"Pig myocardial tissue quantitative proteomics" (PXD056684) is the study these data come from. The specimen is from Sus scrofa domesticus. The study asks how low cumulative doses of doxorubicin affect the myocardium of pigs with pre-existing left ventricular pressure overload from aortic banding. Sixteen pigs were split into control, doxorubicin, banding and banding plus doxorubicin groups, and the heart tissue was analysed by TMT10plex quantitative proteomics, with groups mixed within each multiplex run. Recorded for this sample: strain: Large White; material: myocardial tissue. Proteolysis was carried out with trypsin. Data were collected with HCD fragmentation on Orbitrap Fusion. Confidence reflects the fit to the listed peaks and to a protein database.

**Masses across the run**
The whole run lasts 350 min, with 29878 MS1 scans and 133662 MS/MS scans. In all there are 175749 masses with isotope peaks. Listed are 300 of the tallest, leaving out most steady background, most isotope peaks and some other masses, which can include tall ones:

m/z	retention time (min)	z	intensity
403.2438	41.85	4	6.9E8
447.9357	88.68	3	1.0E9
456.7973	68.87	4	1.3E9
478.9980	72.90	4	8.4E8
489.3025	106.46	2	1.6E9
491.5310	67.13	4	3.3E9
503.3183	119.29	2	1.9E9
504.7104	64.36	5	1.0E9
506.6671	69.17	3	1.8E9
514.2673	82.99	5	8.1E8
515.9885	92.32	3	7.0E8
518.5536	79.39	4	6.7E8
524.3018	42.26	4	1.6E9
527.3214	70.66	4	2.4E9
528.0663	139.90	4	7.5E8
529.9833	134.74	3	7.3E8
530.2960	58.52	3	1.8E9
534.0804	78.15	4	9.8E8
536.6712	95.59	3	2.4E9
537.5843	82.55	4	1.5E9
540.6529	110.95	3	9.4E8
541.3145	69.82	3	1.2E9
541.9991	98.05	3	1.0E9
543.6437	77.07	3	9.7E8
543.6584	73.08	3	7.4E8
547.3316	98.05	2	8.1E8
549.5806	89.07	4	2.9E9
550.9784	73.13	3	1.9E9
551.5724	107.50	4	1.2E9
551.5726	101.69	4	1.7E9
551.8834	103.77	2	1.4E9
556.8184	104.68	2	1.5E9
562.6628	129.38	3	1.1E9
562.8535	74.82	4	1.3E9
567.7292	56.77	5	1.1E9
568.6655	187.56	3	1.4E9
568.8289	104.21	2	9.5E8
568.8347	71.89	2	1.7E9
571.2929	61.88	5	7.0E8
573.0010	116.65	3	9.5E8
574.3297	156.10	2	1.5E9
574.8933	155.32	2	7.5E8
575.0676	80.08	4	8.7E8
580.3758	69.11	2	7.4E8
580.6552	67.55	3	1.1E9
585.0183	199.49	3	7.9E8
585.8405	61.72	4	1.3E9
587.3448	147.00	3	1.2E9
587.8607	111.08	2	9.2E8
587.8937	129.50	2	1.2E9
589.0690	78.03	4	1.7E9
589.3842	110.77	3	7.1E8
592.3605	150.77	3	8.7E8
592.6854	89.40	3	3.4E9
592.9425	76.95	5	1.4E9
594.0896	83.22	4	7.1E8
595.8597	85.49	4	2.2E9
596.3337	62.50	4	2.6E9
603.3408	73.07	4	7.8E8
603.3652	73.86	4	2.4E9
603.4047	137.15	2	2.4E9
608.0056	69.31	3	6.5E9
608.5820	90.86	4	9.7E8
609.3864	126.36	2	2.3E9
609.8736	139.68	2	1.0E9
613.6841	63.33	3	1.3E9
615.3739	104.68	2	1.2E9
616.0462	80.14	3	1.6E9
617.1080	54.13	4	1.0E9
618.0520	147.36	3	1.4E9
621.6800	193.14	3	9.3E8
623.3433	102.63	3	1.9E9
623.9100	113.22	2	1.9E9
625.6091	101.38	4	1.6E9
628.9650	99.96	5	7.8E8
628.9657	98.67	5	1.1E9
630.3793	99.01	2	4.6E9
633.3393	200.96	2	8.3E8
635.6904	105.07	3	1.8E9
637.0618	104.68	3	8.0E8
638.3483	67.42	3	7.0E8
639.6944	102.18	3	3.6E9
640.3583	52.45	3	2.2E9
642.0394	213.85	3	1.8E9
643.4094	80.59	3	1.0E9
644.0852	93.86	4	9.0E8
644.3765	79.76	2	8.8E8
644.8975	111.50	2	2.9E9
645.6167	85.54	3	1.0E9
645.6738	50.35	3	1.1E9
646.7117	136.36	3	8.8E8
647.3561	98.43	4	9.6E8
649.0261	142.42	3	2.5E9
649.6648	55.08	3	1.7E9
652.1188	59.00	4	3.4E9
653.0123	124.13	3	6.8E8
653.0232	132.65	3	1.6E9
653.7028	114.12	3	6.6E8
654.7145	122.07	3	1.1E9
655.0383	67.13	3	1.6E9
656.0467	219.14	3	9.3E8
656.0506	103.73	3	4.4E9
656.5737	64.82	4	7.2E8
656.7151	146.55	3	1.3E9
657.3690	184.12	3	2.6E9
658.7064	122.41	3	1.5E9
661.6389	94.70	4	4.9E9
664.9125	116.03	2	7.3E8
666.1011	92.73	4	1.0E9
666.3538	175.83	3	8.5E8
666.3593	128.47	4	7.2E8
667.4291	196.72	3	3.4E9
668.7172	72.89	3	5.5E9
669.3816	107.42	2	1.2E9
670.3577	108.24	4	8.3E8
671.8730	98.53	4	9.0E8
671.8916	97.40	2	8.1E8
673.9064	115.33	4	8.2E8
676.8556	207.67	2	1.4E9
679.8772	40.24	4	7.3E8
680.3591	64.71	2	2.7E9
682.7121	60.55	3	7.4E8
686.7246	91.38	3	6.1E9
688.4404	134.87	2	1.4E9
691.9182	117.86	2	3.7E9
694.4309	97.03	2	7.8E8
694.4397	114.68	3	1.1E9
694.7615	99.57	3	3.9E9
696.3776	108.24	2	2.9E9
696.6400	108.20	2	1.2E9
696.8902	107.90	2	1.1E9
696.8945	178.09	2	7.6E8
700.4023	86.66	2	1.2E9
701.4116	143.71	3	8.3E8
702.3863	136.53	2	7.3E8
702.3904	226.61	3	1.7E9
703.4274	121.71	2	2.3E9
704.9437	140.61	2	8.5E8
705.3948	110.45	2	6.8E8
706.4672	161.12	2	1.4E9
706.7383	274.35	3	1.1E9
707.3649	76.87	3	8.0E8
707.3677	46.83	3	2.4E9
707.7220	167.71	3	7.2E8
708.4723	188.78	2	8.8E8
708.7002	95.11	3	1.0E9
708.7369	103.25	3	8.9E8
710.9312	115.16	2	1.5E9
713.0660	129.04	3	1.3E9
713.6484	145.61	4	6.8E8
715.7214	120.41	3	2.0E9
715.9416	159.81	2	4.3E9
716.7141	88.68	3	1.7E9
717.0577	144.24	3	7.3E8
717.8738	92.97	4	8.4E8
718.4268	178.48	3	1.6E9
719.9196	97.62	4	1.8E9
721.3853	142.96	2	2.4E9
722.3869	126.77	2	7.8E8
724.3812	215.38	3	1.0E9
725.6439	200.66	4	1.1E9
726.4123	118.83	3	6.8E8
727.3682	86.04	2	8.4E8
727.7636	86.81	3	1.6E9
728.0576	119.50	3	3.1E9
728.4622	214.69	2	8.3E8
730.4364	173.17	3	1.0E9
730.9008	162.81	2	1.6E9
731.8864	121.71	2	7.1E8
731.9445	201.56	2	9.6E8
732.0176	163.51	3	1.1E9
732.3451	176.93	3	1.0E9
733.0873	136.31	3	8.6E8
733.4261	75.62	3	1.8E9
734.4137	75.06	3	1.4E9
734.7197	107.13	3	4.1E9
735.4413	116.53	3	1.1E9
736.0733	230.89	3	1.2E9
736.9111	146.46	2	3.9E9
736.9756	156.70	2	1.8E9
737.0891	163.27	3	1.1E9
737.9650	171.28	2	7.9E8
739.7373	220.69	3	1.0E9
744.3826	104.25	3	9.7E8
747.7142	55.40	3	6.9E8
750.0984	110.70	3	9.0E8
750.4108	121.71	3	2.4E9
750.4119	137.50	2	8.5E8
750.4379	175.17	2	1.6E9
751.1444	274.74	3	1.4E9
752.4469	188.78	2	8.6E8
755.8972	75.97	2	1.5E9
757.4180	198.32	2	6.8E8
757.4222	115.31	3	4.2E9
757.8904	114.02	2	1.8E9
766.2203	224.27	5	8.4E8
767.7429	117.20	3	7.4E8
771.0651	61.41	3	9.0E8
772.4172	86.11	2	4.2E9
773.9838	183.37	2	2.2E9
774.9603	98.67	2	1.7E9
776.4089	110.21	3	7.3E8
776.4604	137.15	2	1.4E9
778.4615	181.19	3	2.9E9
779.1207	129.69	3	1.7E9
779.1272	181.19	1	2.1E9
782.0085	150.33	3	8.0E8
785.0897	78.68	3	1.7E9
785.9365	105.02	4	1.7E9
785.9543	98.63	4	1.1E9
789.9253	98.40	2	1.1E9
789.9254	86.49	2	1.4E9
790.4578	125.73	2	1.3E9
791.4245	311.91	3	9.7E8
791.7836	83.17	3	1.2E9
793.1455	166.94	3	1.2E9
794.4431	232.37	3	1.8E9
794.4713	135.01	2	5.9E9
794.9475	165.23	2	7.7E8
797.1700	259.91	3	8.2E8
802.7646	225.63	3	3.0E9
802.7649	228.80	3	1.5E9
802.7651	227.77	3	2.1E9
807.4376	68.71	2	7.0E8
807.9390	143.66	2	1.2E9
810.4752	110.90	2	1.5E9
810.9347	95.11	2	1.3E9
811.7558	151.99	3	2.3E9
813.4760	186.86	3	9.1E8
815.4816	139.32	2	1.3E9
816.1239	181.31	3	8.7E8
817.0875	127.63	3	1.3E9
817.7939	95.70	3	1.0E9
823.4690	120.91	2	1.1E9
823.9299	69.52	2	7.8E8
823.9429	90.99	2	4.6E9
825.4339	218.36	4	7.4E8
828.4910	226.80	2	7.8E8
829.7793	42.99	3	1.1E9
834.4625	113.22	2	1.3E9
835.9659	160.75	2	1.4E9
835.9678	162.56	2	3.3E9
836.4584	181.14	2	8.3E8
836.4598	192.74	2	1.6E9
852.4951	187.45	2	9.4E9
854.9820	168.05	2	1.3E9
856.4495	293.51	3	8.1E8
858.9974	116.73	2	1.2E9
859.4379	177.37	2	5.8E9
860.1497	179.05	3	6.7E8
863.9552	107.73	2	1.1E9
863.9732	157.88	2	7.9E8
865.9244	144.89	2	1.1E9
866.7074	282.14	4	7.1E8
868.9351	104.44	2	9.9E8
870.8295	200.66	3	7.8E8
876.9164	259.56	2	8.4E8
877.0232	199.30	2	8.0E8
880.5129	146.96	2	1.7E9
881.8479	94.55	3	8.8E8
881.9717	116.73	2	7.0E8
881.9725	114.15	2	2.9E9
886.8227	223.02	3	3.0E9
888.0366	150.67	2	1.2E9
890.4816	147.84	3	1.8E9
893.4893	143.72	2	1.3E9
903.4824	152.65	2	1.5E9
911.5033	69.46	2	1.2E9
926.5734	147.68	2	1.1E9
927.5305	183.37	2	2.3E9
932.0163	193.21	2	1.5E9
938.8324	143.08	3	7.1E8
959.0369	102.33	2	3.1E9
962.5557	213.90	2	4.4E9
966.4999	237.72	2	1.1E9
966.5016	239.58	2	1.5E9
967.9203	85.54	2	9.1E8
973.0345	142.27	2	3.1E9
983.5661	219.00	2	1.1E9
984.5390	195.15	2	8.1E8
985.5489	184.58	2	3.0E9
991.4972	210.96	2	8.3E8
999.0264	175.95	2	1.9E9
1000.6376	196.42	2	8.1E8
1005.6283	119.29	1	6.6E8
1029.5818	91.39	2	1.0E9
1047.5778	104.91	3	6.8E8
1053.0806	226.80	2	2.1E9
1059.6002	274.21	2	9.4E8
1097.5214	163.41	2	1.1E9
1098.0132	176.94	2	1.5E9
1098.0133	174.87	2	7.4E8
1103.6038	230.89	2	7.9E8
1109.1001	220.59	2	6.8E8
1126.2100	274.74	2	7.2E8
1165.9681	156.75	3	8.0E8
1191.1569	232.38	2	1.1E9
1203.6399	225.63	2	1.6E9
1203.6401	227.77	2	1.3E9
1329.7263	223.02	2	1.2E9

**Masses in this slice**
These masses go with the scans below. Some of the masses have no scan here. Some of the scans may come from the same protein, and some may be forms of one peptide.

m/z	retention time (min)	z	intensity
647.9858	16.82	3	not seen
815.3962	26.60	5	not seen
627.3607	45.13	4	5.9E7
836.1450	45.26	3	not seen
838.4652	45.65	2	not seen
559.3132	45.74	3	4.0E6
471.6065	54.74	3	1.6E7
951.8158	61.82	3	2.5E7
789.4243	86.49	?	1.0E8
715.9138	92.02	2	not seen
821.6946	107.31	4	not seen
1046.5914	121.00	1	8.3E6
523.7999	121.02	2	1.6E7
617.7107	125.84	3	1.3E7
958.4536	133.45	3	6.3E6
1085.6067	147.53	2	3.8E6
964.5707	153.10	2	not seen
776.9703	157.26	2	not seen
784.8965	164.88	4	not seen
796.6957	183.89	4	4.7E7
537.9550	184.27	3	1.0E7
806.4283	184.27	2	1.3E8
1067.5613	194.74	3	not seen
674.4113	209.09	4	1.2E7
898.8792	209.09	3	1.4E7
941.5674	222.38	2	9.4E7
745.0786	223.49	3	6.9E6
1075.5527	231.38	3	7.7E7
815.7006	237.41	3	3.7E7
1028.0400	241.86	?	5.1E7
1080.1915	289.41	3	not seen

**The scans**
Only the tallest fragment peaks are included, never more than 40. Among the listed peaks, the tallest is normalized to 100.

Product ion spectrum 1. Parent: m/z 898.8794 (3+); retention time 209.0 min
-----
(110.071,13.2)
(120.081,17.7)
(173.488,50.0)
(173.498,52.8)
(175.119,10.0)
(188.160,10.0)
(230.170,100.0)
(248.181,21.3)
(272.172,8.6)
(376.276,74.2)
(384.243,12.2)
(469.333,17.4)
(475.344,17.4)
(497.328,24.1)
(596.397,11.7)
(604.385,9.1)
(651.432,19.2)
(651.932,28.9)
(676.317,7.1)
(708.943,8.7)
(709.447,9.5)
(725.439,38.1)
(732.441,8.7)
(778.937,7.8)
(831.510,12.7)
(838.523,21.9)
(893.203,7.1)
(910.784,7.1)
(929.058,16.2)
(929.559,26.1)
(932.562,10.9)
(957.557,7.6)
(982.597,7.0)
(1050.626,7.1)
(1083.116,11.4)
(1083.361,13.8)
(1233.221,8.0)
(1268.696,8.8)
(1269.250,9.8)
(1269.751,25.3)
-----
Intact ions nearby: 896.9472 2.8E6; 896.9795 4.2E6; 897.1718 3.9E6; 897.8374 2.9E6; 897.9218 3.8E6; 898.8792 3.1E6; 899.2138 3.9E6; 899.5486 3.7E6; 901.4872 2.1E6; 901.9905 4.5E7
Fragment matches: y1 +K[TMT6plex] at 376.276; y2 +V at 475.344; y3 +E at 604.385; y4 +Q at 732.441; y5 +V at 831.510; y7++ +LK[TMT6plex] at 651.432; y8++ +D at 708.943; y12++ at 929.058; b2 +[TMT6plex]-PG at 384.243; b3 +I at 497.328; b4 +V at 596.397; b5 +E at 725.439; b6 +L at 838.523; b13++ at 932.562; a3 at 469.333; prec-NH3+++ at 893.203; intact tag at 230.170; y7++ 13C at 651.932; y8++ 13C at 709.447; y12++ 13C at 929.559
Leading candidate: [TMT6plex]-PGIVELPTLEDLK[TMT6plex]VQEVK[TMT6plex] 99%
Source protein: NADH dehydrogenase [ubiquinone] 1 alpha subcomplex subunit 8 (NDUFA8, F1SLR1)

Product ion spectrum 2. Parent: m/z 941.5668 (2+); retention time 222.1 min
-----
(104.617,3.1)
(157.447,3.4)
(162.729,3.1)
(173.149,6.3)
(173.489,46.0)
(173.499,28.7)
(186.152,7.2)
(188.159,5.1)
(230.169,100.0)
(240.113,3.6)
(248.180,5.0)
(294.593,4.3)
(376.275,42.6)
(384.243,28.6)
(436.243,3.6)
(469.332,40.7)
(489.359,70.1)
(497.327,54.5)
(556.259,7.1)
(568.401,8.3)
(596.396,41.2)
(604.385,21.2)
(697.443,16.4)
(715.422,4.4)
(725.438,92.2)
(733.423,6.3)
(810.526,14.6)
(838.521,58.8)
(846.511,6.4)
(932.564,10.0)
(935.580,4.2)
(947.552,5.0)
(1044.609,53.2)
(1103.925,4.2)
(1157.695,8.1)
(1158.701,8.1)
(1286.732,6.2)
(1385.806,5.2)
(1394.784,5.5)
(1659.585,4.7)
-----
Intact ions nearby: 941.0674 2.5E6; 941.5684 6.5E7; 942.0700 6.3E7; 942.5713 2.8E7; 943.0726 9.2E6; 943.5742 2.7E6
Against scan 1, this peptide measures about 812.50 Da lighter. The peaks in common include scan 1's b2, b3, b4, b5, b6 and y1.
Fragment matches: y1 +K[TMT6plex] at 376.275; y2 +L at 489.359; y3 +D at 604.385; y4 +E at 733.423; y5 +L at 846.511; y6 +T at 947.552; y7 +P at 1044.609; y8 +L at 1157.695; y9 +E at 1286.732; y10 +V at 1385.806; b2 +[TMT6plex]-PG at 384.243; b3 +I at 497.327; b4 +V at 596.396; b5 +E at 725.438; b6 +L at 838.521; b7 +P at 935.580; y4-H2O at 715.422; a3 at 469.332; a4 at 568.401; a5 at 697.443; a6 at 810.526; prec-H2O++ at 932.564; int(PTLED) at 556.259; intact tag at 230.169; y8 13C at 1158.701
Leading candidate: [TMT6plex]-PGIVELPTLEDLK[TMT6plex] 99%
Source protein: NADH dehydrogenase [ubiquinone] 1 alpha subcomplex subunit 8 (NDUFA8, F1SLR1)

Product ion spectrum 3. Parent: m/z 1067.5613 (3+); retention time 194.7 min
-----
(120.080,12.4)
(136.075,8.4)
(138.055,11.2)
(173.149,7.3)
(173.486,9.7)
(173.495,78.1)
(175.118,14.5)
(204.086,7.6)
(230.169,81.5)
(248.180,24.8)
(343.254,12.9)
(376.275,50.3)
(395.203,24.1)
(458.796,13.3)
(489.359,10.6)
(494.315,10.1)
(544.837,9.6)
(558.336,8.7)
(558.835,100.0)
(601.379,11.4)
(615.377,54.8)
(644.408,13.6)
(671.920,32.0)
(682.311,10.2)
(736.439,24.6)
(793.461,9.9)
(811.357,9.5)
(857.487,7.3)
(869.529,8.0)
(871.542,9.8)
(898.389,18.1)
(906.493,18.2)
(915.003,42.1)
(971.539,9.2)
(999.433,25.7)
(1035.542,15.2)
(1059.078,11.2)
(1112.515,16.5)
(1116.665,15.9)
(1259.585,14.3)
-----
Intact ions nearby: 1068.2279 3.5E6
Fragment matches: y1 +R at 175.118; y3 +YG at 395.203; y6 +ATD at 682.311; y7 +E at 811.357; y8 +S at 898.389; y9 +T at 999.433; y10 +L at 1112.515; y11 +F at 1259.585; b4++ at 458.796; b5++ +A at 494.315; b6 +E at 1116.665; b6++ at 558.835; b7++ +I at 615.377; b8++ +L at 671.920; b9++ +E at 736.439; b10++ +N at 793.461; b11++ +Q at 857.487; b12++ +D at 915.003; b13++ +L at 971.539; b12-NH3++ at 906.493; immonium F at 120.080; immonium Y at 136.075; intact tag at 230.169
Leading candidate: [TMT6plex]-K[TMT6plex]LSEAEILENQDLFLTSEATDYGR 99%
Source protein: Reticulocalbin-2 (RCN2, A0A4X1TWE4)

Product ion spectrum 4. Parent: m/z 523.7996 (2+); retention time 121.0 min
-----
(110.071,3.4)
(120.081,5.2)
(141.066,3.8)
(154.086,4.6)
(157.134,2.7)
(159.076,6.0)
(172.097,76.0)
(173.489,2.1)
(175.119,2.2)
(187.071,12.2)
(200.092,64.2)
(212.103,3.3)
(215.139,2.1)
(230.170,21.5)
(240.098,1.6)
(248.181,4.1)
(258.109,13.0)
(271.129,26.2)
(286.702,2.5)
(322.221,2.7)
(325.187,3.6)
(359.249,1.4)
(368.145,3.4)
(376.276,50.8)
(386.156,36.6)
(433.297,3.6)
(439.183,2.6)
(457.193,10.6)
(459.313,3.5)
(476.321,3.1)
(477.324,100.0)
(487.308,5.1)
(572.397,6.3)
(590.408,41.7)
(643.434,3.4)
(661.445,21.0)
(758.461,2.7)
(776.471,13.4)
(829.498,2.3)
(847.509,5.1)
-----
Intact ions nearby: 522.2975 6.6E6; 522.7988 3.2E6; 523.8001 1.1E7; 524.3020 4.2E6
Fragment matches: y1 +K[TMT6plex] at 376.276; y2 +T at 477.324; y3 +I at 590.408; y4 +A at 661.445; y5 +D at 776.471; b2 +[Acetyl]-DL at 271.129; b3 +D at 386.156; b4 +A at 457.193; y1-NH3 at 359.249; y2-H2O at 459.313; y3-H2O at 572.397; y4-H2O at 643.434; y4-H2O++ at 322.221; y5-H2O at 758.461; b3-H2O at 368.145; b4-H2O at 439.183; int(DA-CO) at 159.076; int(DA) at 187.071; int(IT) at 215.139; intact tag at 230.170
Leading candidate: [Acetyl]-DLDAITK[TMT6plex] 99%
Source protein: Phosphoacetylglucosamine mutase (PGM3, F1RQM2)

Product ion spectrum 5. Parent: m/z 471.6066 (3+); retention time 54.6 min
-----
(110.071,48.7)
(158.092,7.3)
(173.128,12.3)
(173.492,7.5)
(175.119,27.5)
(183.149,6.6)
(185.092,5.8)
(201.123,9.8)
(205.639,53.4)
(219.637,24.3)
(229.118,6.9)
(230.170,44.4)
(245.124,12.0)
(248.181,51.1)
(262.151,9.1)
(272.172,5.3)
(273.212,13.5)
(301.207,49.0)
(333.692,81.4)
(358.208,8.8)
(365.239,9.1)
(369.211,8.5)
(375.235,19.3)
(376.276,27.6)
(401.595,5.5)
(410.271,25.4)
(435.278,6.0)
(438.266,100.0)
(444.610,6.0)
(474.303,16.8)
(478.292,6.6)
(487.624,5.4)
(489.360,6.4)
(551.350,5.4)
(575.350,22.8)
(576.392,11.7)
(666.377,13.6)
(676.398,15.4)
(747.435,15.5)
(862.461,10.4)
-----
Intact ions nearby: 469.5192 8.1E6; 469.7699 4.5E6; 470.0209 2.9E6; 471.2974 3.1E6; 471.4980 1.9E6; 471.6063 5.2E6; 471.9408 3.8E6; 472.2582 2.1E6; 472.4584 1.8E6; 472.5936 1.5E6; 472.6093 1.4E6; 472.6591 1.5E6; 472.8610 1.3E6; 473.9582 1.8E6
Fragment matches: y1 +K[TMT6plex] at 376.276; y2 +I at 489.360; b1 +[TMT6plex]-A at 301.207; b2 +H at 438.266; b2++ at 219.637; b3 +L at 551.350; b4 +D at 666.377; b4++ at 333.692; a1 at 273.212; a2 at 410.271; int(LD-CO) at 201.123; int(LD) at 229.118; immonium H at 110.071; intact tag at 230.170
Leading candidate: [TMT6plex]-AHLDEEIK[TMT6plex] 90%
Source protein: Polypeptide N-acetylgalactosaminyltransferase (A0A8D0YJN6)

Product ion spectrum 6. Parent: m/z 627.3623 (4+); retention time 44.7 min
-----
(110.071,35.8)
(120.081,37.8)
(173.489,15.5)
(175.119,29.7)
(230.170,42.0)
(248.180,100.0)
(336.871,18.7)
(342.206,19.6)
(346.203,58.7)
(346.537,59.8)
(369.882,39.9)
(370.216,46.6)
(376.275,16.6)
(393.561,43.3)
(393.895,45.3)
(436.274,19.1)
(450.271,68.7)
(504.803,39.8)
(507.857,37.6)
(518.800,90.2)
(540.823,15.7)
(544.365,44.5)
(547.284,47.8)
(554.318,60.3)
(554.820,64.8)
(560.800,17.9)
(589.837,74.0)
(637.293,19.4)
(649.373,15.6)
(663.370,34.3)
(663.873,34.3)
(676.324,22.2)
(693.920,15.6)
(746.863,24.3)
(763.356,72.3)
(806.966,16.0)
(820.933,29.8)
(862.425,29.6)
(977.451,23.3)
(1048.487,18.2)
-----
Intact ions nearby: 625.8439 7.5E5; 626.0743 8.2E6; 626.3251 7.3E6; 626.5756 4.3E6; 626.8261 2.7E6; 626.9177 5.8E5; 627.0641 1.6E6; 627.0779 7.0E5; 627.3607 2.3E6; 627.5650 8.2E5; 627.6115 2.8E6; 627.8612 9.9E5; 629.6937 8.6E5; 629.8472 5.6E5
Fragment matches: y1 +K[TMT6plex] at 376.275; y3 +PA at 544.365; y5++ +LK[TMT6plex] at 507.857; y9++ at 693.920; y11++ +PE at 806.966; b4++ at 342.206; b8++ at 560.800; b12++ at 746.863; intact tag at 230.170
Leading candidate: [TMT6plex]-ARPEPNPEAEGDLK[TMT6plex]PAK[TMT6plex] 90%
Source protein: NADH dehydrogenase [ubiquinone] 1 alpha subcomplex subunit 8 (NDUFA8, F1SLR1)

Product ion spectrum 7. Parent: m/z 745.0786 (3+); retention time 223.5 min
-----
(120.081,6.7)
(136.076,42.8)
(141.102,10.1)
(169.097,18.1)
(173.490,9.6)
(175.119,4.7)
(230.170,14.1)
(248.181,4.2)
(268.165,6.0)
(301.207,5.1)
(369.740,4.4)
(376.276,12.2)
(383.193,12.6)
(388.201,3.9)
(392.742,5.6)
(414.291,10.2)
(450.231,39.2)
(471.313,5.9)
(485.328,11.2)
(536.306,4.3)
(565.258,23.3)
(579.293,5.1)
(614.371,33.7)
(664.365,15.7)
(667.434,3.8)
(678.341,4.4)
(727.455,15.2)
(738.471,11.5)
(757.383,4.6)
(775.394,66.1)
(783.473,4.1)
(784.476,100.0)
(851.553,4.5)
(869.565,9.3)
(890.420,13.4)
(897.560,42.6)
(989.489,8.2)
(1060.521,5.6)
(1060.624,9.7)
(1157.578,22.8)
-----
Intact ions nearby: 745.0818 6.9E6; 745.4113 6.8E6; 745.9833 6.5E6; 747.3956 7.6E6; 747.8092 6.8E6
Fragment matches: y1 +K[TMT6plex] at 376.276; y2 +C[Carbamidomethyl] at 536.306; y4 +GA at 664.365; b2 +[TMT6plex]-LQ at 471.313; b4 +PV at 667.434; b5 +A at 738.471; b6 +L at 851.553; y12-NH3++ at 775.394; intact tag at 230.170
Leading candidate: [TMT6plex]-LQPVALSC[Carbamidomethyl]MLNIGAC[Carbamidomethyl]K[TMT6plex] 90%
Source protein: Peptidyl-prolyl cis-trans isomerase D (PPID, A0A4X1TWD6)

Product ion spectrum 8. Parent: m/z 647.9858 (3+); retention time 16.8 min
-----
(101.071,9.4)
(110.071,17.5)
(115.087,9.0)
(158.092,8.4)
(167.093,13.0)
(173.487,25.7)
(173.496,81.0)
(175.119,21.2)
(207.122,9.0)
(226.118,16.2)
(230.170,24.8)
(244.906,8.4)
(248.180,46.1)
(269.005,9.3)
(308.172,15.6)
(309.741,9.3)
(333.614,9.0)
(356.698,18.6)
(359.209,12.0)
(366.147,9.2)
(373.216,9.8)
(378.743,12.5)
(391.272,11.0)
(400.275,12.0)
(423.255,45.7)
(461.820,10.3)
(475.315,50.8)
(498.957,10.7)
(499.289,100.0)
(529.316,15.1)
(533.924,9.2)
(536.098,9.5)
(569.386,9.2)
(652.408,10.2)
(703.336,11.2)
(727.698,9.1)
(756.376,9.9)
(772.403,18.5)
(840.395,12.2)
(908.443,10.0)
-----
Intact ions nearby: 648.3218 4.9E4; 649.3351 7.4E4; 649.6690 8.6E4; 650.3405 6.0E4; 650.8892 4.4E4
Fragment matches: y1 +R at 175.119; y6 at 703.336; y7 +H at 840.395; b2 +[TMT6plex]-GL at 400.275; b3 +E at 529.316; b5 +QD at 772.403; y1-NH3 at 158.092; immonium Q at 101.071; immonium H at 110.071; intact tag at 230.170
Leading candidate: [TMT6plex]-GLEQDTQTHAEAQER 90%
Source protein: Obscurin (A0A480NF45)

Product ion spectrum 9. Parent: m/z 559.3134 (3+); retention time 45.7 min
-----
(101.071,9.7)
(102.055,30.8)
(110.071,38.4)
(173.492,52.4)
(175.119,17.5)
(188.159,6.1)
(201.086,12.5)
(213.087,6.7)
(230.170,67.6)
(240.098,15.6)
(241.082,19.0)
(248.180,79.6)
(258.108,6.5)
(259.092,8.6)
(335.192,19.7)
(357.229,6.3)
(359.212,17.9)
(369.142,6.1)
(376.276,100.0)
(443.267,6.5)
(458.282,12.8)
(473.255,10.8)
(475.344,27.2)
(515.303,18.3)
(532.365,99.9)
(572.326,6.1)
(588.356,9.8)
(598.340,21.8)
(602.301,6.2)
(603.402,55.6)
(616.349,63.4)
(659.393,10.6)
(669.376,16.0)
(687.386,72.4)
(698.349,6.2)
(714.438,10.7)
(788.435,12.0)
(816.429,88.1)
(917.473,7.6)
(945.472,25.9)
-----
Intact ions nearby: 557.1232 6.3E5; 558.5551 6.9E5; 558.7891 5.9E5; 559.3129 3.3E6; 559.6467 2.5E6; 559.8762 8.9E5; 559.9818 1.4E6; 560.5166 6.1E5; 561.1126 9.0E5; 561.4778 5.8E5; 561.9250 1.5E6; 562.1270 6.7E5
Fragment matches: y1 +K[TMT6plex] at 376.276; y2 +V at 475.344; y3 +G at 532.365; y4 +A at 603.402; b1 +[TMT6plex]-E at 359.212; b2 +V at 458.282; b3 +G at 515.303; b4 +T at 616.349; b5 +A at 687.386; b6 +E at 816.429; b7 +E at 945.472; y5-NH3 at 714.438; b4-H2O at 598.340; b5-H2O at 669.376; a4 at 588.356; a5 at 659.393; a6 at 788.435; a7 at 917.473; int(AE) at 201.086; int(EQ-H2O) at 240.098; int(EE-H2O) at 241.082; int(EQ) at 258.108; int(EE) at 259.092; immonium Q at 101.071; immonium E at 102.055; intact tag at 230.170
Leading candidate: [TMT6plex]-EVGTAEEQAGVK[TMT6plex] 99%
Source protein: Obscurin (A0A480NF45)

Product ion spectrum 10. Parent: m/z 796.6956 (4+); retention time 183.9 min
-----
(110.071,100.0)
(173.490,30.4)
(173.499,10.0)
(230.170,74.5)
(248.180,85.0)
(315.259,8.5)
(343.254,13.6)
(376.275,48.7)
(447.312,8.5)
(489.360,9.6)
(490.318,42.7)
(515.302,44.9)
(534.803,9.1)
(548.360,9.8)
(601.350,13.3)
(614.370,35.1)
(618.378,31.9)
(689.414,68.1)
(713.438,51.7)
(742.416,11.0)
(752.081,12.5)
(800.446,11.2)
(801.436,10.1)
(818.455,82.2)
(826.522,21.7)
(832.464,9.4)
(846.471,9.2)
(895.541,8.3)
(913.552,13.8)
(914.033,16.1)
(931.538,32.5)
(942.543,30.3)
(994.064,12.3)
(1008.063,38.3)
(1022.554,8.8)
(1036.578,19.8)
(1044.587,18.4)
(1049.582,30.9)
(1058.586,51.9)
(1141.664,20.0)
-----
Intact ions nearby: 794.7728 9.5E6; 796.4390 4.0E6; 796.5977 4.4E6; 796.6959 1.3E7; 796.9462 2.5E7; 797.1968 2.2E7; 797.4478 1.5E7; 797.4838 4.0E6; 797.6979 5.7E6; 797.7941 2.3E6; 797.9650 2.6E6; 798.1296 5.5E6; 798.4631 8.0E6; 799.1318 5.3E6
Fragment matches: y1 +K[TMT6plex] at 376.275; b4 at 713.438; b5 +L at 826.522; immonium H at 110.071; intact tag at 230.170
Leading candidate: [TMT6plex]-RVDLLQLMINSQNSK[TMT6plex]EMDPHK[TMT6plex] 30%
Source protein: Cytochrome P450 3A29 (CYP3A29, P79401), if the peptide is right

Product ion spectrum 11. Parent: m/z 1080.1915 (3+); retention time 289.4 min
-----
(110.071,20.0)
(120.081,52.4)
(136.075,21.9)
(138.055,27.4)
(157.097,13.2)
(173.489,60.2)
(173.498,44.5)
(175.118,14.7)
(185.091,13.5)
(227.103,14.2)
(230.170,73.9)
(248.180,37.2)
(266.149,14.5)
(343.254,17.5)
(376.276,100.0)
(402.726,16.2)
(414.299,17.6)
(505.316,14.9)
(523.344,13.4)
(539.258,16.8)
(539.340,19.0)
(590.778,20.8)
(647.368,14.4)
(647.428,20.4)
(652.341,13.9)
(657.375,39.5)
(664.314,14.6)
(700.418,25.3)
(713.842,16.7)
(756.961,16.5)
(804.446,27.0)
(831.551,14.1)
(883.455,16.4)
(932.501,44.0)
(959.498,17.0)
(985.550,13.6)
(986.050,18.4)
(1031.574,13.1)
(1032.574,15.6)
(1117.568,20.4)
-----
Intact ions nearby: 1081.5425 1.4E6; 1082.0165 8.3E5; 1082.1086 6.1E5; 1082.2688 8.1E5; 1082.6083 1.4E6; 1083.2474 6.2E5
Fragment matches: y1 +R at 175.118; y4 +SYN at 539.258; y5 +L at 652.341; b1 +[TMT6plex]-I at 343.254; b4 +AEN at 657.375; b5 +F at 804.446; b6 +Q at 932.501; b7 +V at 1031.574; immonium F at 120.081; immonium Y at 136.075; intact tag at 230.170; b7 13C at 1032.574
Leading candidate: [TMT6plex]-IAENFQVFDFELSPEDM[Oxidation]NTLLSYNR at M+1 85%
Source protein: Aldo-keto reductase family 1 member B1 (AKR1B1, P80276)

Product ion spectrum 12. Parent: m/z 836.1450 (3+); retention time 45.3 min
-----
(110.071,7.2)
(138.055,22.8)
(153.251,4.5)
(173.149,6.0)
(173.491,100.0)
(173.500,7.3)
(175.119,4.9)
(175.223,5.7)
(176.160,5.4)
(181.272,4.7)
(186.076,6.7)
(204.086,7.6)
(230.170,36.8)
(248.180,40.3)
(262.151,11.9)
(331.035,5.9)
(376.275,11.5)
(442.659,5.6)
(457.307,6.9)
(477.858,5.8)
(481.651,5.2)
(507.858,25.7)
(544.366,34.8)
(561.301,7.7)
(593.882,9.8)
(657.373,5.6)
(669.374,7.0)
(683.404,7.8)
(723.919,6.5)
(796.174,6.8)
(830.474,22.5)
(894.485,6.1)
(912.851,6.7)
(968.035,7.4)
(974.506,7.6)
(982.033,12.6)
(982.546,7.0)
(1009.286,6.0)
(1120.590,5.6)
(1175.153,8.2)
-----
The same neutral mass as scan 6, in a different charge state. The peaks in common include scan 6's y1, y3 and y5++.
Fragment matches: y1 +K[TMT6plex] at 376.275; y3 +PA at 544.366; y5++ +LK[TMT6plex] at 507.858; y7++ +GD at 593.882; b2 +[TMT6plex]-AR at 457.307; b4 +PE at 683.404; b8 at 1120.590; b14++ at 982.033; y14-H2O++ at 968.035; prec-NH3+++ at 830.474; intact tag at 230.170
Leading candidate: [TMT6plex]-ARPEPNPEAEGDLK[TMT6plex]PAK[TMT6plex] 99%
Source protein: NADH dehydrogenase [ubiquinone] 1 alpha subcomplex subunit 8 (NDUFA8, F1SLR1)

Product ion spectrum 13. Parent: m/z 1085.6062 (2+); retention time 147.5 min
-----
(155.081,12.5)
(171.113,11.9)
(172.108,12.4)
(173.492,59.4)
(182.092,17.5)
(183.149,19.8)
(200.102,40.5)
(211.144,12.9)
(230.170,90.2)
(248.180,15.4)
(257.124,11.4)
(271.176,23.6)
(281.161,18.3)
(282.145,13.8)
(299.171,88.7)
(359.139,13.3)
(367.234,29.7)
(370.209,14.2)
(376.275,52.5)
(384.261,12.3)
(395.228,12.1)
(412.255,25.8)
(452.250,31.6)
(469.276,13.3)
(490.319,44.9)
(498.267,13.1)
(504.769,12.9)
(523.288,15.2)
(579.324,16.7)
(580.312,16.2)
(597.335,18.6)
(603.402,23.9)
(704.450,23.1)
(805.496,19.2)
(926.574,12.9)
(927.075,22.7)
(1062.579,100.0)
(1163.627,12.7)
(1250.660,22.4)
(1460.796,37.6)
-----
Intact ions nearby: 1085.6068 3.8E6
Fragment matches: none made
Leading candidate: unidentified

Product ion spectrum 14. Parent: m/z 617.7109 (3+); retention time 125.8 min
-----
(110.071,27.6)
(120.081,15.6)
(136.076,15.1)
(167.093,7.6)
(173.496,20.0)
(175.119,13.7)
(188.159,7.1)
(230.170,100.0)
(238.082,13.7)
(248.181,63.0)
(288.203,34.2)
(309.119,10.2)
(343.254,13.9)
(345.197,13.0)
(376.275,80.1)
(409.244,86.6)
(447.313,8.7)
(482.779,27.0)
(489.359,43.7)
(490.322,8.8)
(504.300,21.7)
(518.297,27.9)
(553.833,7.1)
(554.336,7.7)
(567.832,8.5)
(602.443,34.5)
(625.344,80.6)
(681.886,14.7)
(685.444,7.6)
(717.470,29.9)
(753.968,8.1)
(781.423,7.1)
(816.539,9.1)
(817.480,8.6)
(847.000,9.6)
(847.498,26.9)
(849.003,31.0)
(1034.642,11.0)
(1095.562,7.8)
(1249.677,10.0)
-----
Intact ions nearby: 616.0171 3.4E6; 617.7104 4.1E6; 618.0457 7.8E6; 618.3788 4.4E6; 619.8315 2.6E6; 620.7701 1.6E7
Fragment matches: y1 +K[TMT6plex] at 376.275; y2 +I at 489.359; y3 +I at 602.443; y4 +D at 717.470; y5 +V at 816.539; y7 +FA at 1034.642; y9++ +K[TMT6plex]D at 753.968; b1 +[TMT6plex]-D at 345.197; b3 +K[TMT6plex]D at 817.480; b3++ at 409.244; b4++ +F at 482.779; b5++ +A at 518.297; b6++ +V at 567.832; b7 +D at 1249.677; b7++ at 625.344; b8++ +I at 681.886; immonium F at 120.081; intact tag at 230.170
Leading candidate: [TMT6plex]-DK[TMT6plex]DFAVDIIK[TMT6plex] 99%
Source protein: inorganic diphosphatase (PPA1, A0A8D1HDG6)

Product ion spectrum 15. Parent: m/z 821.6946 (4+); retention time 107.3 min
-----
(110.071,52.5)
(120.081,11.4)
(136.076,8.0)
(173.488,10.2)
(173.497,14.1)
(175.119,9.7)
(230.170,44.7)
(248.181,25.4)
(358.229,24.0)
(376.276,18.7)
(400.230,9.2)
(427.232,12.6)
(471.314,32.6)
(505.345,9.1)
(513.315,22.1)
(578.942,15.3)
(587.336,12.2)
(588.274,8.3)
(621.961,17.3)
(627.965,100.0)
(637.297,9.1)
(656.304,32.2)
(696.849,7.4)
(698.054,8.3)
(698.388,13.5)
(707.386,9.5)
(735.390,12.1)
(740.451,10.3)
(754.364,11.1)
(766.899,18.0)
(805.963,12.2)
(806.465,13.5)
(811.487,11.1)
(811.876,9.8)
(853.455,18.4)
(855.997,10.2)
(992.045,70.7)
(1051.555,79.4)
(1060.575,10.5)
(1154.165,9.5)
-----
Fragment matches: y1 +R at 175.119; y3 +PQ at 400.230; y4 +L at 513.315; y7 +PQD at 853.455; y7++ at 427.232; y9 +PT at 1051.555; b1 +[TMT6plex]-Q at 358.229; b2 +L at 471.314; b5 +PTA at 740.451; b6 +A at 811.487; b11++ at 805.963; b15++ at 992.045; b16++ +H at 1060.575; b16+++ at 707.386; immonium H at 110.071; intact tag at 230.170; b11++ 13C at 806.465
Leading candidate: [TMT6plex]-QLPTAAPDK[TMT6plex]TEVTGDHIPTPQDLPQR 90%
Source protein: cAMP-regulated phosphoprotein 19 (ARPP19, Q712U6)

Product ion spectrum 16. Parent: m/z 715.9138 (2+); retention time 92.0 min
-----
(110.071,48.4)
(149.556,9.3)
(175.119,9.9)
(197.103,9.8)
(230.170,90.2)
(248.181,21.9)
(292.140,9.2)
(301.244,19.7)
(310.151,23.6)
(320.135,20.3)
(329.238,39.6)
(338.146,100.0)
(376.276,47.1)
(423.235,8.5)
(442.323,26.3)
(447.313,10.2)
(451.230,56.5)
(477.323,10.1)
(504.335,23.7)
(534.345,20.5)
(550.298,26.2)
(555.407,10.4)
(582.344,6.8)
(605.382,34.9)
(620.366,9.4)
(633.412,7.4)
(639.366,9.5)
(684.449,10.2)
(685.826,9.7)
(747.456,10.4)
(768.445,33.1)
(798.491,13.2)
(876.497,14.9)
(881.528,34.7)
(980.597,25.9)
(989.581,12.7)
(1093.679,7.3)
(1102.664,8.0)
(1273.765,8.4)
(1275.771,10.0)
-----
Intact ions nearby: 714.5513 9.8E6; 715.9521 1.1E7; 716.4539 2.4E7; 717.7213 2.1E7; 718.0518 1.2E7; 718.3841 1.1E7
Fragment matches: y1 +K[TMT6plex] at 376.276; y2 +A at 447.313; y3 +G at 504.335; y4 +T at 605.382; y5 +Y at 768.445; y6 +L at 881.528; y7 +V at 980.597; y8 +L at 1093.679; b3 +[Acetyl]-ASH at 338.146; b4 +L at 451.230; b5 +V at 550.298; b3-H2O at 320.135; a3 at 310.151; a4 at 423.235; immonium H at 110.071; intact tag at 230.170
Leading candidate: [Acetyl]-ASHLVLYTGAK[TMT6plex] 99%
Source protein: Aldo-keto reductase family 1 member B1 (AKR1B1, P80276)
Probably mixed in: [TMT6plex]-VIIENVGTK[TMT6plex] (2+), giving b2 at 442.323; y2 at 477.323; y3 at 534.345; b3 at 555.407; y4 at 633.412; b4 at 684.449; y5 at 747.456; b5 at 798.491; y6 at 876.497; y7 at 989.581; y8 at 1102.664

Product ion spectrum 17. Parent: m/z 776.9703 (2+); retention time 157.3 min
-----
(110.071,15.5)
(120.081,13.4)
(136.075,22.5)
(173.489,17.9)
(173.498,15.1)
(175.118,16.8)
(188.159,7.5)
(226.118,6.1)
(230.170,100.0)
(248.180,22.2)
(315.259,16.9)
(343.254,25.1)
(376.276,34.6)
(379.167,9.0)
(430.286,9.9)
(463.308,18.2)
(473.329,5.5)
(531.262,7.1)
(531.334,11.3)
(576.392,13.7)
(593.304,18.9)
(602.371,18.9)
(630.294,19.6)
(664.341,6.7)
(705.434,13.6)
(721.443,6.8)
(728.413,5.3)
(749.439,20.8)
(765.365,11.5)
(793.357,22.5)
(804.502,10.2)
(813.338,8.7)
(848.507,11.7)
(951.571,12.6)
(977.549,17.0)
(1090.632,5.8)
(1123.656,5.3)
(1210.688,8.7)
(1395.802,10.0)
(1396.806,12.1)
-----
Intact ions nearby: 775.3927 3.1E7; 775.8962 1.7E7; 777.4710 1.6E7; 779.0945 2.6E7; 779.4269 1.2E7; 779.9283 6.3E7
Fragment matches: y1 +K[TMT6plex] at 376.276; y2 +S at 463.308; y3 +L at 576.392; y4 +E at 705.434; y5 +V at 804.502; y6 +F at 951.571; y8 +TA at 1123.656; y9 +S at 1210.688; b1 +[TMT6plex]-L at 343.254; b2 +S at 430.286; b3 +T at 531.334; b4 +A at 602.371; b5 +F at 749.439; b6 +V at 848.507; b7 +E at 977.549; b8 +L at 1090.632; a1 at 315.259; a5 at 721.443; immonium F at 120.081; intact tag at 230.170
Leading candidate: [TMT6plex]-LSTAFVELSK[TMT6plex] 99%
Source protein: Phosphoacetylglucosamine mutase (PGM3, F1RQM2)

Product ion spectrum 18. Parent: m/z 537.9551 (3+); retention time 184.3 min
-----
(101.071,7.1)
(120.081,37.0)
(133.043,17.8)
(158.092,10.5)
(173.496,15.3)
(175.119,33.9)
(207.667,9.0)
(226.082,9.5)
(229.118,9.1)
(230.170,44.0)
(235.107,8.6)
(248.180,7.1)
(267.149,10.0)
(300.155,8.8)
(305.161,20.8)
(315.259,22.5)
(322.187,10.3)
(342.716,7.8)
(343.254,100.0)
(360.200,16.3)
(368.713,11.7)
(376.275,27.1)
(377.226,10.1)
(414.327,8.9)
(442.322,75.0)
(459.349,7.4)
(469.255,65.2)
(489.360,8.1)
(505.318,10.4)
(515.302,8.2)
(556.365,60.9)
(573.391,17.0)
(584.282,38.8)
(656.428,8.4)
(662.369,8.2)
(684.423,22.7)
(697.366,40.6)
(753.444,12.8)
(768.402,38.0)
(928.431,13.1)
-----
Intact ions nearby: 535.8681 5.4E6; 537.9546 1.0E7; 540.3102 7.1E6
Fragment matches: y1 +R at 175.119; y2 +F at 322.187; y3 +F at 469.255; y4 +D at 584.282; y5 +L at 697.366; y6 +A at 768.402; y7 +C[Carbamidomethyl] at 928.431; b1 +[TMT6plex]-L at 343.254; b2 +V at 442.322; b3 +N at 556.365; b4 +Q at 684.423; y1-NH3 at 158.092; y2-NH3 at 305.161; a1 at 315.259; a2 at 414.327; a4 at 656.428; int(LD) at 229.118; int(ALD) at 300.155; immonium Q at 101.071; immonium F at 120.081; immonium C(cam) at 133.043; intact tag at 230.170
Leading candidate: [TMT6plex]-LVNQC[Carbamidomethyl]ALDFFR 99%
Source protein: NADH dehydrogenase [ubiquinone] 1 alpha subcomplex subunit 8 (NDUFA8, F1SLR1)

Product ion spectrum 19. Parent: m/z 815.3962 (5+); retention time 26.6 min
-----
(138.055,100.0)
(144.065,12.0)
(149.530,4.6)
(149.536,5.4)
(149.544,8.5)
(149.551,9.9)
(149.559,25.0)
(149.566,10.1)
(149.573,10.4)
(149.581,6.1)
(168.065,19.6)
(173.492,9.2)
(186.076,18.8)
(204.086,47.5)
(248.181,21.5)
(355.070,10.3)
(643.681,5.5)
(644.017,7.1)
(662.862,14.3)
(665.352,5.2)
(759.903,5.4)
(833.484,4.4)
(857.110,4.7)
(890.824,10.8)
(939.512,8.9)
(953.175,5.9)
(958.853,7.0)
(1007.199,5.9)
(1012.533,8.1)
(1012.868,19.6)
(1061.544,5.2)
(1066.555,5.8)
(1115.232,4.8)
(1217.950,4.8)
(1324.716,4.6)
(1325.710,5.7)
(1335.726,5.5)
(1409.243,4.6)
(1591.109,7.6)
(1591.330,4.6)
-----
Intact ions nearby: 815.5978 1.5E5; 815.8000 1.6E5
Fragment matches: none made
Leading candidate: no confident match

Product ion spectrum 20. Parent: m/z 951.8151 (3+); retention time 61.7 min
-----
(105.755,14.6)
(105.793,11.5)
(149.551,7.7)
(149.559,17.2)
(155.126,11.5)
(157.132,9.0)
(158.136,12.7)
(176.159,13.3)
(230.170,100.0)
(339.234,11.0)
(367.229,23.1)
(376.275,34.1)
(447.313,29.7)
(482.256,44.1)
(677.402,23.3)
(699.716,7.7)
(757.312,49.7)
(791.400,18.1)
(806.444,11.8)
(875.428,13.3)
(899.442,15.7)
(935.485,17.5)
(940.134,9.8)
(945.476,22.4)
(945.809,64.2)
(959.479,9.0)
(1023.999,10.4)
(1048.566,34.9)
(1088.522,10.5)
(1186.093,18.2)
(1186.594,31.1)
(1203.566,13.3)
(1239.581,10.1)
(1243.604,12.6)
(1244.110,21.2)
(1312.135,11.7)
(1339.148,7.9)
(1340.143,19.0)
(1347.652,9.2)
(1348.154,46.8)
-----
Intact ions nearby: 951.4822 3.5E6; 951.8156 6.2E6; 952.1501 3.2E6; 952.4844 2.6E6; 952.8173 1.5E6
Fragment matches: y1 +K[TMT6plex] at 376.275; y2 +A at 447.313; y5 +TEE at 806.444; y6 +E at 935.485; b12++ at 959.479; b13++ +E at 1023.999; b16++ +TEE at 1203.566; prec-H2O+++ at 945.476; prec-NH3+++ at 945.809; intact tag at 230.170
Leading candidate: [TMT6plex]-K[TMT6plex]SC[Carbamidomethyl]FFFSTDIPEETEEAK[TMT6plex] at M+1 30%
Source protein: Large ribosomal subunit protein uL22 (RPL17, A0A8D1WL65), if the peptide is right

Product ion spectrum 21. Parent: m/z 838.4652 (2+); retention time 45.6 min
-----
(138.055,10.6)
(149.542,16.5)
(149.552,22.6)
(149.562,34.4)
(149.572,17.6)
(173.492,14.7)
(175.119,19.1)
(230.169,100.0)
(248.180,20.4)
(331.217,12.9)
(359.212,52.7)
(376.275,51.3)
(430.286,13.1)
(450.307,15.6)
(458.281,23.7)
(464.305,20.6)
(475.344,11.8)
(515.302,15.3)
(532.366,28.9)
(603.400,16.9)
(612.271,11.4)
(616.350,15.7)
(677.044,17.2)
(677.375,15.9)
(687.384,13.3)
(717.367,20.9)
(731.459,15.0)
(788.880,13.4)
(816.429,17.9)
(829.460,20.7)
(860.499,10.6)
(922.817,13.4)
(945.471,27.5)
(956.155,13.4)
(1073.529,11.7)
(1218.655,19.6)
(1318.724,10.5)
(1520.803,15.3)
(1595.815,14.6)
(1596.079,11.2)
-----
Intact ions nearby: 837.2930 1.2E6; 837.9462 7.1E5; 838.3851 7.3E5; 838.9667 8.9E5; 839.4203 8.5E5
Same neutral mass as scan 9, in a different charge state and at about the same time. Shared peaks include that scan's b4, b5, b6, b7, y1, y2, y3 and y4.
Fragment matches: y1 +K[TMT6plex] at 376.275; y2 +V at 475.344; y3 +G at 532.366; y4 +A at 603.400; y5 +Q at 731.459; y6 +E at 860.499; y10 at 1218.655; b1 +[TMT6plex]-E at 359.212; b2 +V at 458.281; b3 +G at 515.302; b4 +T at 616.350; b5 +A at 687.384; b6 +E at 816.429; b7 +E at 945.471; b8 +Q at 1073.529; a1 at 331.217; a2 at 430.286; prec-H2O++ at 829.460; intact tag at 230.169
Leading candidate: [TMT6plex]-EVGTAEEQAGVK[TMT6plex] 99%
Source protein: Obscurin (A0A480NF45)

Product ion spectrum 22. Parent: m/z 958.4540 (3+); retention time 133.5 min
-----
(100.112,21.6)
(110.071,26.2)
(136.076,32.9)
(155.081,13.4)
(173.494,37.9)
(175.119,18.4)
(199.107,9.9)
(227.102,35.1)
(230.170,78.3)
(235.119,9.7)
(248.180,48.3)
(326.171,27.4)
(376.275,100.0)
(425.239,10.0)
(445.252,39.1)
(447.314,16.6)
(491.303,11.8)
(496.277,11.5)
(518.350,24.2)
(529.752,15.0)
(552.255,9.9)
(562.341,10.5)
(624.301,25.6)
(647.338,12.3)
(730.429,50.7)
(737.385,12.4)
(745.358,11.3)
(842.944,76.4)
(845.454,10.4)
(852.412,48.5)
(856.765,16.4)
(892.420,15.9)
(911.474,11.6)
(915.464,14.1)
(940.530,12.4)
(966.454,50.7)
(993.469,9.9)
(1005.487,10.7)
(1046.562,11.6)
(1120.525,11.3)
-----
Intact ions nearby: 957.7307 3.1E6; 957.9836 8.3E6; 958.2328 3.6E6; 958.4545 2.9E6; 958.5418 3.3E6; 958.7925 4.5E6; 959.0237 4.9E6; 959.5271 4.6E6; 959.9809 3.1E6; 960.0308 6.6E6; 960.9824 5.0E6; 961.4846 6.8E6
Fragment matches: y1 +K[TMT6plex] at 376.275; y2 +A at 447.314; y3 +A at 518.350; y5 +PD at 730.429; y6 +D at 845.454; y7 +C[Carbamidomethyl] at 1005.487; b4 at 647.338; b6 +MN at 892.420; b7 +T at 993.469; intact tag at 230.170
Leading candidate: [TMT6plex]-GISC[Carbamidomethyl]MNTTVSESPFQC[Carbamidomethyl]DPDAAK[TMT6plex] 90%
Source protein: inorganic diphosphatase (PPA1, A0A8D1HDG6)

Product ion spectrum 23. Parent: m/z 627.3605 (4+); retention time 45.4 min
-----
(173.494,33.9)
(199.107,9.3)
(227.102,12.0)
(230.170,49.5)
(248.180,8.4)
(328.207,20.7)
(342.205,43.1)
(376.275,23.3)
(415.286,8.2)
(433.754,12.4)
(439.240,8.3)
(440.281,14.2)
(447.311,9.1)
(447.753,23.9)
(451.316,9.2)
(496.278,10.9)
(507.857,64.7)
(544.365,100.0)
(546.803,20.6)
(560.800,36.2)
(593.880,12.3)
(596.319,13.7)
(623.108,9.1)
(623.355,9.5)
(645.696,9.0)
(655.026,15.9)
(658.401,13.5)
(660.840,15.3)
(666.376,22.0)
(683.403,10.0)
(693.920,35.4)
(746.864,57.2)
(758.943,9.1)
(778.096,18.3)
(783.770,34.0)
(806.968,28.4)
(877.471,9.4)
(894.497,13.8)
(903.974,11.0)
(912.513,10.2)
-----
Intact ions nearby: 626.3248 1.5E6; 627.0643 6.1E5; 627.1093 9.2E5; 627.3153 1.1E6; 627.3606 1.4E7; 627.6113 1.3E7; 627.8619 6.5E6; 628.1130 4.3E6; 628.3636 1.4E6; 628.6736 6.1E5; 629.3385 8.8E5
The same neutral mass as scan 12, in a different charge state and at about the same time. The peaks in common include scan 12's b4, y1, y3, y5++ and y7++.
Fragment matches: y1 +K[TMT6plex] at 376.275; y2 +A at 447.311; y3 +P at 544.365; y4++ +K[TMT6plex] at 451.316; y5++ +L at 507.857; y7++ +GD at 593.880; y8++ +E at 658.401; y9++ +A at 693.920; y11++ +PE at 806.968; y13++ +PN at 912.513; b4 at 683.403; b4++ at 342.205; b6 +PN at 894.497; b6++ at 447.753; b7++ +P at 496.278; b8++ +E at 560.800; b9++ +A at 596.319; b10++ +E at 660.840; b12++ +GD at 746.864; b14+++ +LK[TMT6plex] at 655.026; b2-NH3 at 440.281; b4-NH3 at 666.376; b6-NH3 at 877.471; b6-NH3++ at 439.240; prec-NH3++++ at 623.108; int(PE-CO) at 199.107; int(PE) at 227.102; intact tag at 230.170; prec-NH3++++ 13C at 623.355
Leading candidate: [TMT6plex]-ARPEPNPEAEGDLK[TMT6plex]PAK[TMT6plex] 99%
Source protein: NADH dehydrogenase [ubiquinone] 1 alpha subcomplex subunit 8 (NDUFA8, F1SLR1)

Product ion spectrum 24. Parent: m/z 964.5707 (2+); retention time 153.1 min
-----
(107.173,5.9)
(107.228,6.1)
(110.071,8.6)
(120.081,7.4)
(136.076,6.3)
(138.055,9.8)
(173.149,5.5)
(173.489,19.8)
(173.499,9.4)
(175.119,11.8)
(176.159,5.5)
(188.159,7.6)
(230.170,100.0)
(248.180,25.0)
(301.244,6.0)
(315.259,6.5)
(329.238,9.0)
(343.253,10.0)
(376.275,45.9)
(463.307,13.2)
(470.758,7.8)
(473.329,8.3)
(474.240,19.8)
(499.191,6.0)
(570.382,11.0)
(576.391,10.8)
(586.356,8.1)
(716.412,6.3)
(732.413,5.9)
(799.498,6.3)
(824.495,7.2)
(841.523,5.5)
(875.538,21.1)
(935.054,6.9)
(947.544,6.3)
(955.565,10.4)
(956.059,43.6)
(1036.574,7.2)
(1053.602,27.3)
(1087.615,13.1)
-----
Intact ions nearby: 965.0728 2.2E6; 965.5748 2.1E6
Fragment matches: y1 +K[TMT6plex] at 376.275; y2 +S at 463.307; y3 +L at 576.391; y6 +LGE at 875.538; y8 +PD at 1087.615; b1 +[TMT6plex]-L at 343.253; b3 +GW at 586.356; b5 +VR at 841.523; b7 +PD at 1053.602; b5-NH3 at 824.495; b7-NH3 at 1036.574; a1 at 315.259; prec-H2O++ at 955.565; prec-NH3++ at 956.059; intact tag at 230.170
Leading candidate: [TMT6plex]-LGWVRPDLGELSK[TMT6plex] 99%
Source protein: NADH dehydrogenase [ubiquinone] 1 alpha subcomplex subunit 8 (NDUFA8, F1SLR1)

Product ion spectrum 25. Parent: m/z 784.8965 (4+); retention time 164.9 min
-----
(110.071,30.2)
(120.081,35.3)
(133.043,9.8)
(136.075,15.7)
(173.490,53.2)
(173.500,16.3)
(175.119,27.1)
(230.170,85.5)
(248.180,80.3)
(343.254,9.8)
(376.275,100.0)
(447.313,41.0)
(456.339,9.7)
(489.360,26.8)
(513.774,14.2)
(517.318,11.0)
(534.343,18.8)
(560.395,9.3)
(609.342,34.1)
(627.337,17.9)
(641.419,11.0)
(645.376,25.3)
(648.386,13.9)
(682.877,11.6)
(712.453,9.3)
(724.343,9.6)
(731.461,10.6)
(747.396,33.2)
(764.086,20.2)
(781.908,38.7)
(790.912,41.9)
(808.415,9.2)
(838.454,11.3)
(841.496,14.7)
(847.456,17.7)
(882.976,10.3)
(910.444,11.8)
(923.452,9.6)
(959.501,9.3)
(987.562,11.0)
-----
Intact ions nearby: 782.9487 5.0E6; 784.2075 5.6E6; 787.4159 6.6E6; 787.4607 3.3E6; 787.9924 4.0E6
Fragment matches: y1 +K[TMT6plex] at 376.275; y2 +A at 447.313; y3 +S at 534.343; y4 +N at 648.386; y5 +C[Carbamidomethyl] at 808.415; y6 +D at 923.452; b1 +[TMT6plex]-I at 343.254; b7++ at 609.342; b8++ +F at 682.877; b9++ +E at 747.396; b10++ +S at 790.912; b11++ +L at 847.456; b12++ +A at 882.976; y3-NH3 at 517.318; b10-H2O++ at 781.908; b11-H2O++ at 838.454; immonium F at 120.081; immonium C(cam) at 133.043; intact tag at 230.170
Leading candidate: [TMT6plex]-IK[TMT6plex]SGEEDFESLASQFSDC[Carbamidomethyl]NSAK[TMT6plex] 99%
Source protein: Peptidyl-prolyl cis-trans isomerase (PIN1, I3LLH5)

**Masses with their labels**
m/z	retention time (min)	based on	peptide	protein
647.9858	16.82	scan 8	[TMT6plex]-GLEQDTQTHAEAQER	Obscurin (A0A480NF45)
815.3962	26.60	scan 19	unlabelled	-
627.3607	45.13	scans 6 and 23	[TMT6plex]-ARPEPNPEAEGDLK[TMT6plex]PAK[TMT6plex]	NDUFA8
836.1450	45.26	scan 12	[TMT6plex]-ARPEPNPEAEGDLK[TMT6plex]PAK[TMT6plex]	NDUFA8
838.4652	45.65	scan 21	[TMT6plex]-EVGTAEEQAGVK[TMT6plex]	Obscurin (A0A480NF45)
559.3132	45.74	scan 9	[TMT6plex]-EVGTAEEQAGVK[TMT6plex]	Obscurin (A0A480NF45)
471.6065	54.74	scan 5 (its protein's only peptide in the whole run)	[TMT6plex]-AHLDEEIK[TMT6plex]	Polypeptide N-acetylgalactosaminyltransferase (A0A8D0YJN6) (rests on one peptide)
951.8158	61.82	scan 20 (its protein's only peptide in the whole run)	[TMT6plex]-K[TMT6plex]SC[Carbamidomethyl]FFFSTDIPEETEEAK[TMT6plex] at M+1 (only a guess)	RPL17, if the peptide is right (rests on one peptide)
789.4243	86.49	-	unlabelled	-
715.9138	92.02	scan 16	[Acetyl]-ASHLVLYTGAK[TMT6plex]	AKR1B1
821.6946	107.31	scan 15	[TMT6plex]-QLPTAAPDK[TMT6plex]TEVTGDHIPTPQDLPQR	ARPP19
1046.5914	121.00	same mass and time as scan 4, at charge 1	[Acetyl]-DLDAITK[TMT6plex]	PGM3
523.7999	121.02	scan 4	[Acetyl]-DLDAITK[TMT6plex]	PGM3
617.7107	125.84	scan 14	[TMT6plex]-DK[TMT6plex]DFAVDIIK[TMT6plex]	PPA1
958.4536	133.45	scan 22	[TMT6plex]-GISC[Carbamidomethyl]MNTTVSESPFQC[Carbamidomethyl]DPDAAK[TMT6plex]	PPA1
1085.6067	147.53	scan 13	unlabelled	-
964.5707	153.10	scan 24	[TMT6plex]-LGWVRPDLGELSK[TMT6plex]	NDUFA8
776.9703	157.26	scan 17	[TMT6plex]-LSTAFVELSK[TMT6plex]	PGM3
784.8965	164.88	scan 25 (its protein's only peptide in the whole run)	[TMT6plex]-IK[TMT6plex]SGEEDFESLASQFSDC[Carbamidomethyl]NSAK[TMT6plex]	PIN1 (rests on one peptide)
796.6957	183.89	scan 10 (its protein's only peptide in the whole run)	[TMT6plex]-RVDLLQLMINSQNSK[TMT6plex]EMDPHK[TMT6plex] (only a guess)	CYP3A29, if the peptide is right (rests on one peptide)
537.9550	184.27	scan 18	[TMT6plex]-LVNQC[Carbamidomethyl]ALDFFR	NDUFA8
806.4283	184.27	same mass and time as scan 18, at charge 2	[TMT6plex]-LVNQC[Carbamidomethyl]ALDFFR	NDUFA8
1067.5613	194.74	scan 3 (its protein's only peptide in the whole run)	[TMT6plex]-K[TMT6plex]LSEAEILENQDLFLTSEATDYGR	RCN2 (rests on one peptide)
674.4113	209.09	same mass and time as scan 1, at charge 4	[TMT6plex]-PGIVELPTLEDLK[TMT6plex]VQEVK[TMT6plex]	NDUFA8
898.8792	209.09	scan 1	[TMT6plex]-PGIVELPTLEDLK[TMT6plex]VQEVK[TMT6plex]	NDUFA8
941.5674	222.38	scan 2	[TMT6plex]-PGIVELPTLEDLK[TMT6plex]	NDUFA8
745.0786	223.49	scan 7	[TMT6plex]-LQPVALSC[Carbamidomethyl]MLNIGAC[Carbamidomethyl]K[TMT6plex]	PPID
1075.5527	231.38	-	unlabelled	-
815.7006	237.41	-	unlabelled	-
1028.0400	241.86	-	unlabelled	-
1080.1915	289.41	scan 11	[TMT6plex]-IAENFQVFDFELSPEDM[Oxidation]NTLLSYNR at M+1	AKR1B1

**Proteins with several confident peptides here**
- Scans 1, 2, 6, 12, 18, 23 and 24: 5 peptides of NADH dehydrogenase [ubiquinone] 1 alpha subcomplex subunit 8 (NDUFA8, F1SLR1). These scans cover residues 79-96, 139-149, 192-204 and 223-239 of its 249 residues.
- Scans 4 and 17: 2 peptides of Phosphoacetylglucosamine mutase (PGM3, F1RQM2). These scans cover residues 2-8 and 187-196 of its 542 residues.
- Scans 8, 9 and 21: 2 peptides of Obscurin (A0A480NF45). These scans cover residues 4273-4284 and 5111-5125 of its 6772 residues.
- Scans 11 and 16: 2 peptides of Aldo-keto reductase family 1 member B1 (AKR1B1, P80276). These scans cover residues 2-12 and 270-294 of its 316 residues.
- Scans 14 and 22: 2 peptides of inorganic diphosphatase (PPA1, A0A8D1HDG6). These scans cover residues 212-221 and 239-260 of its 292 residues.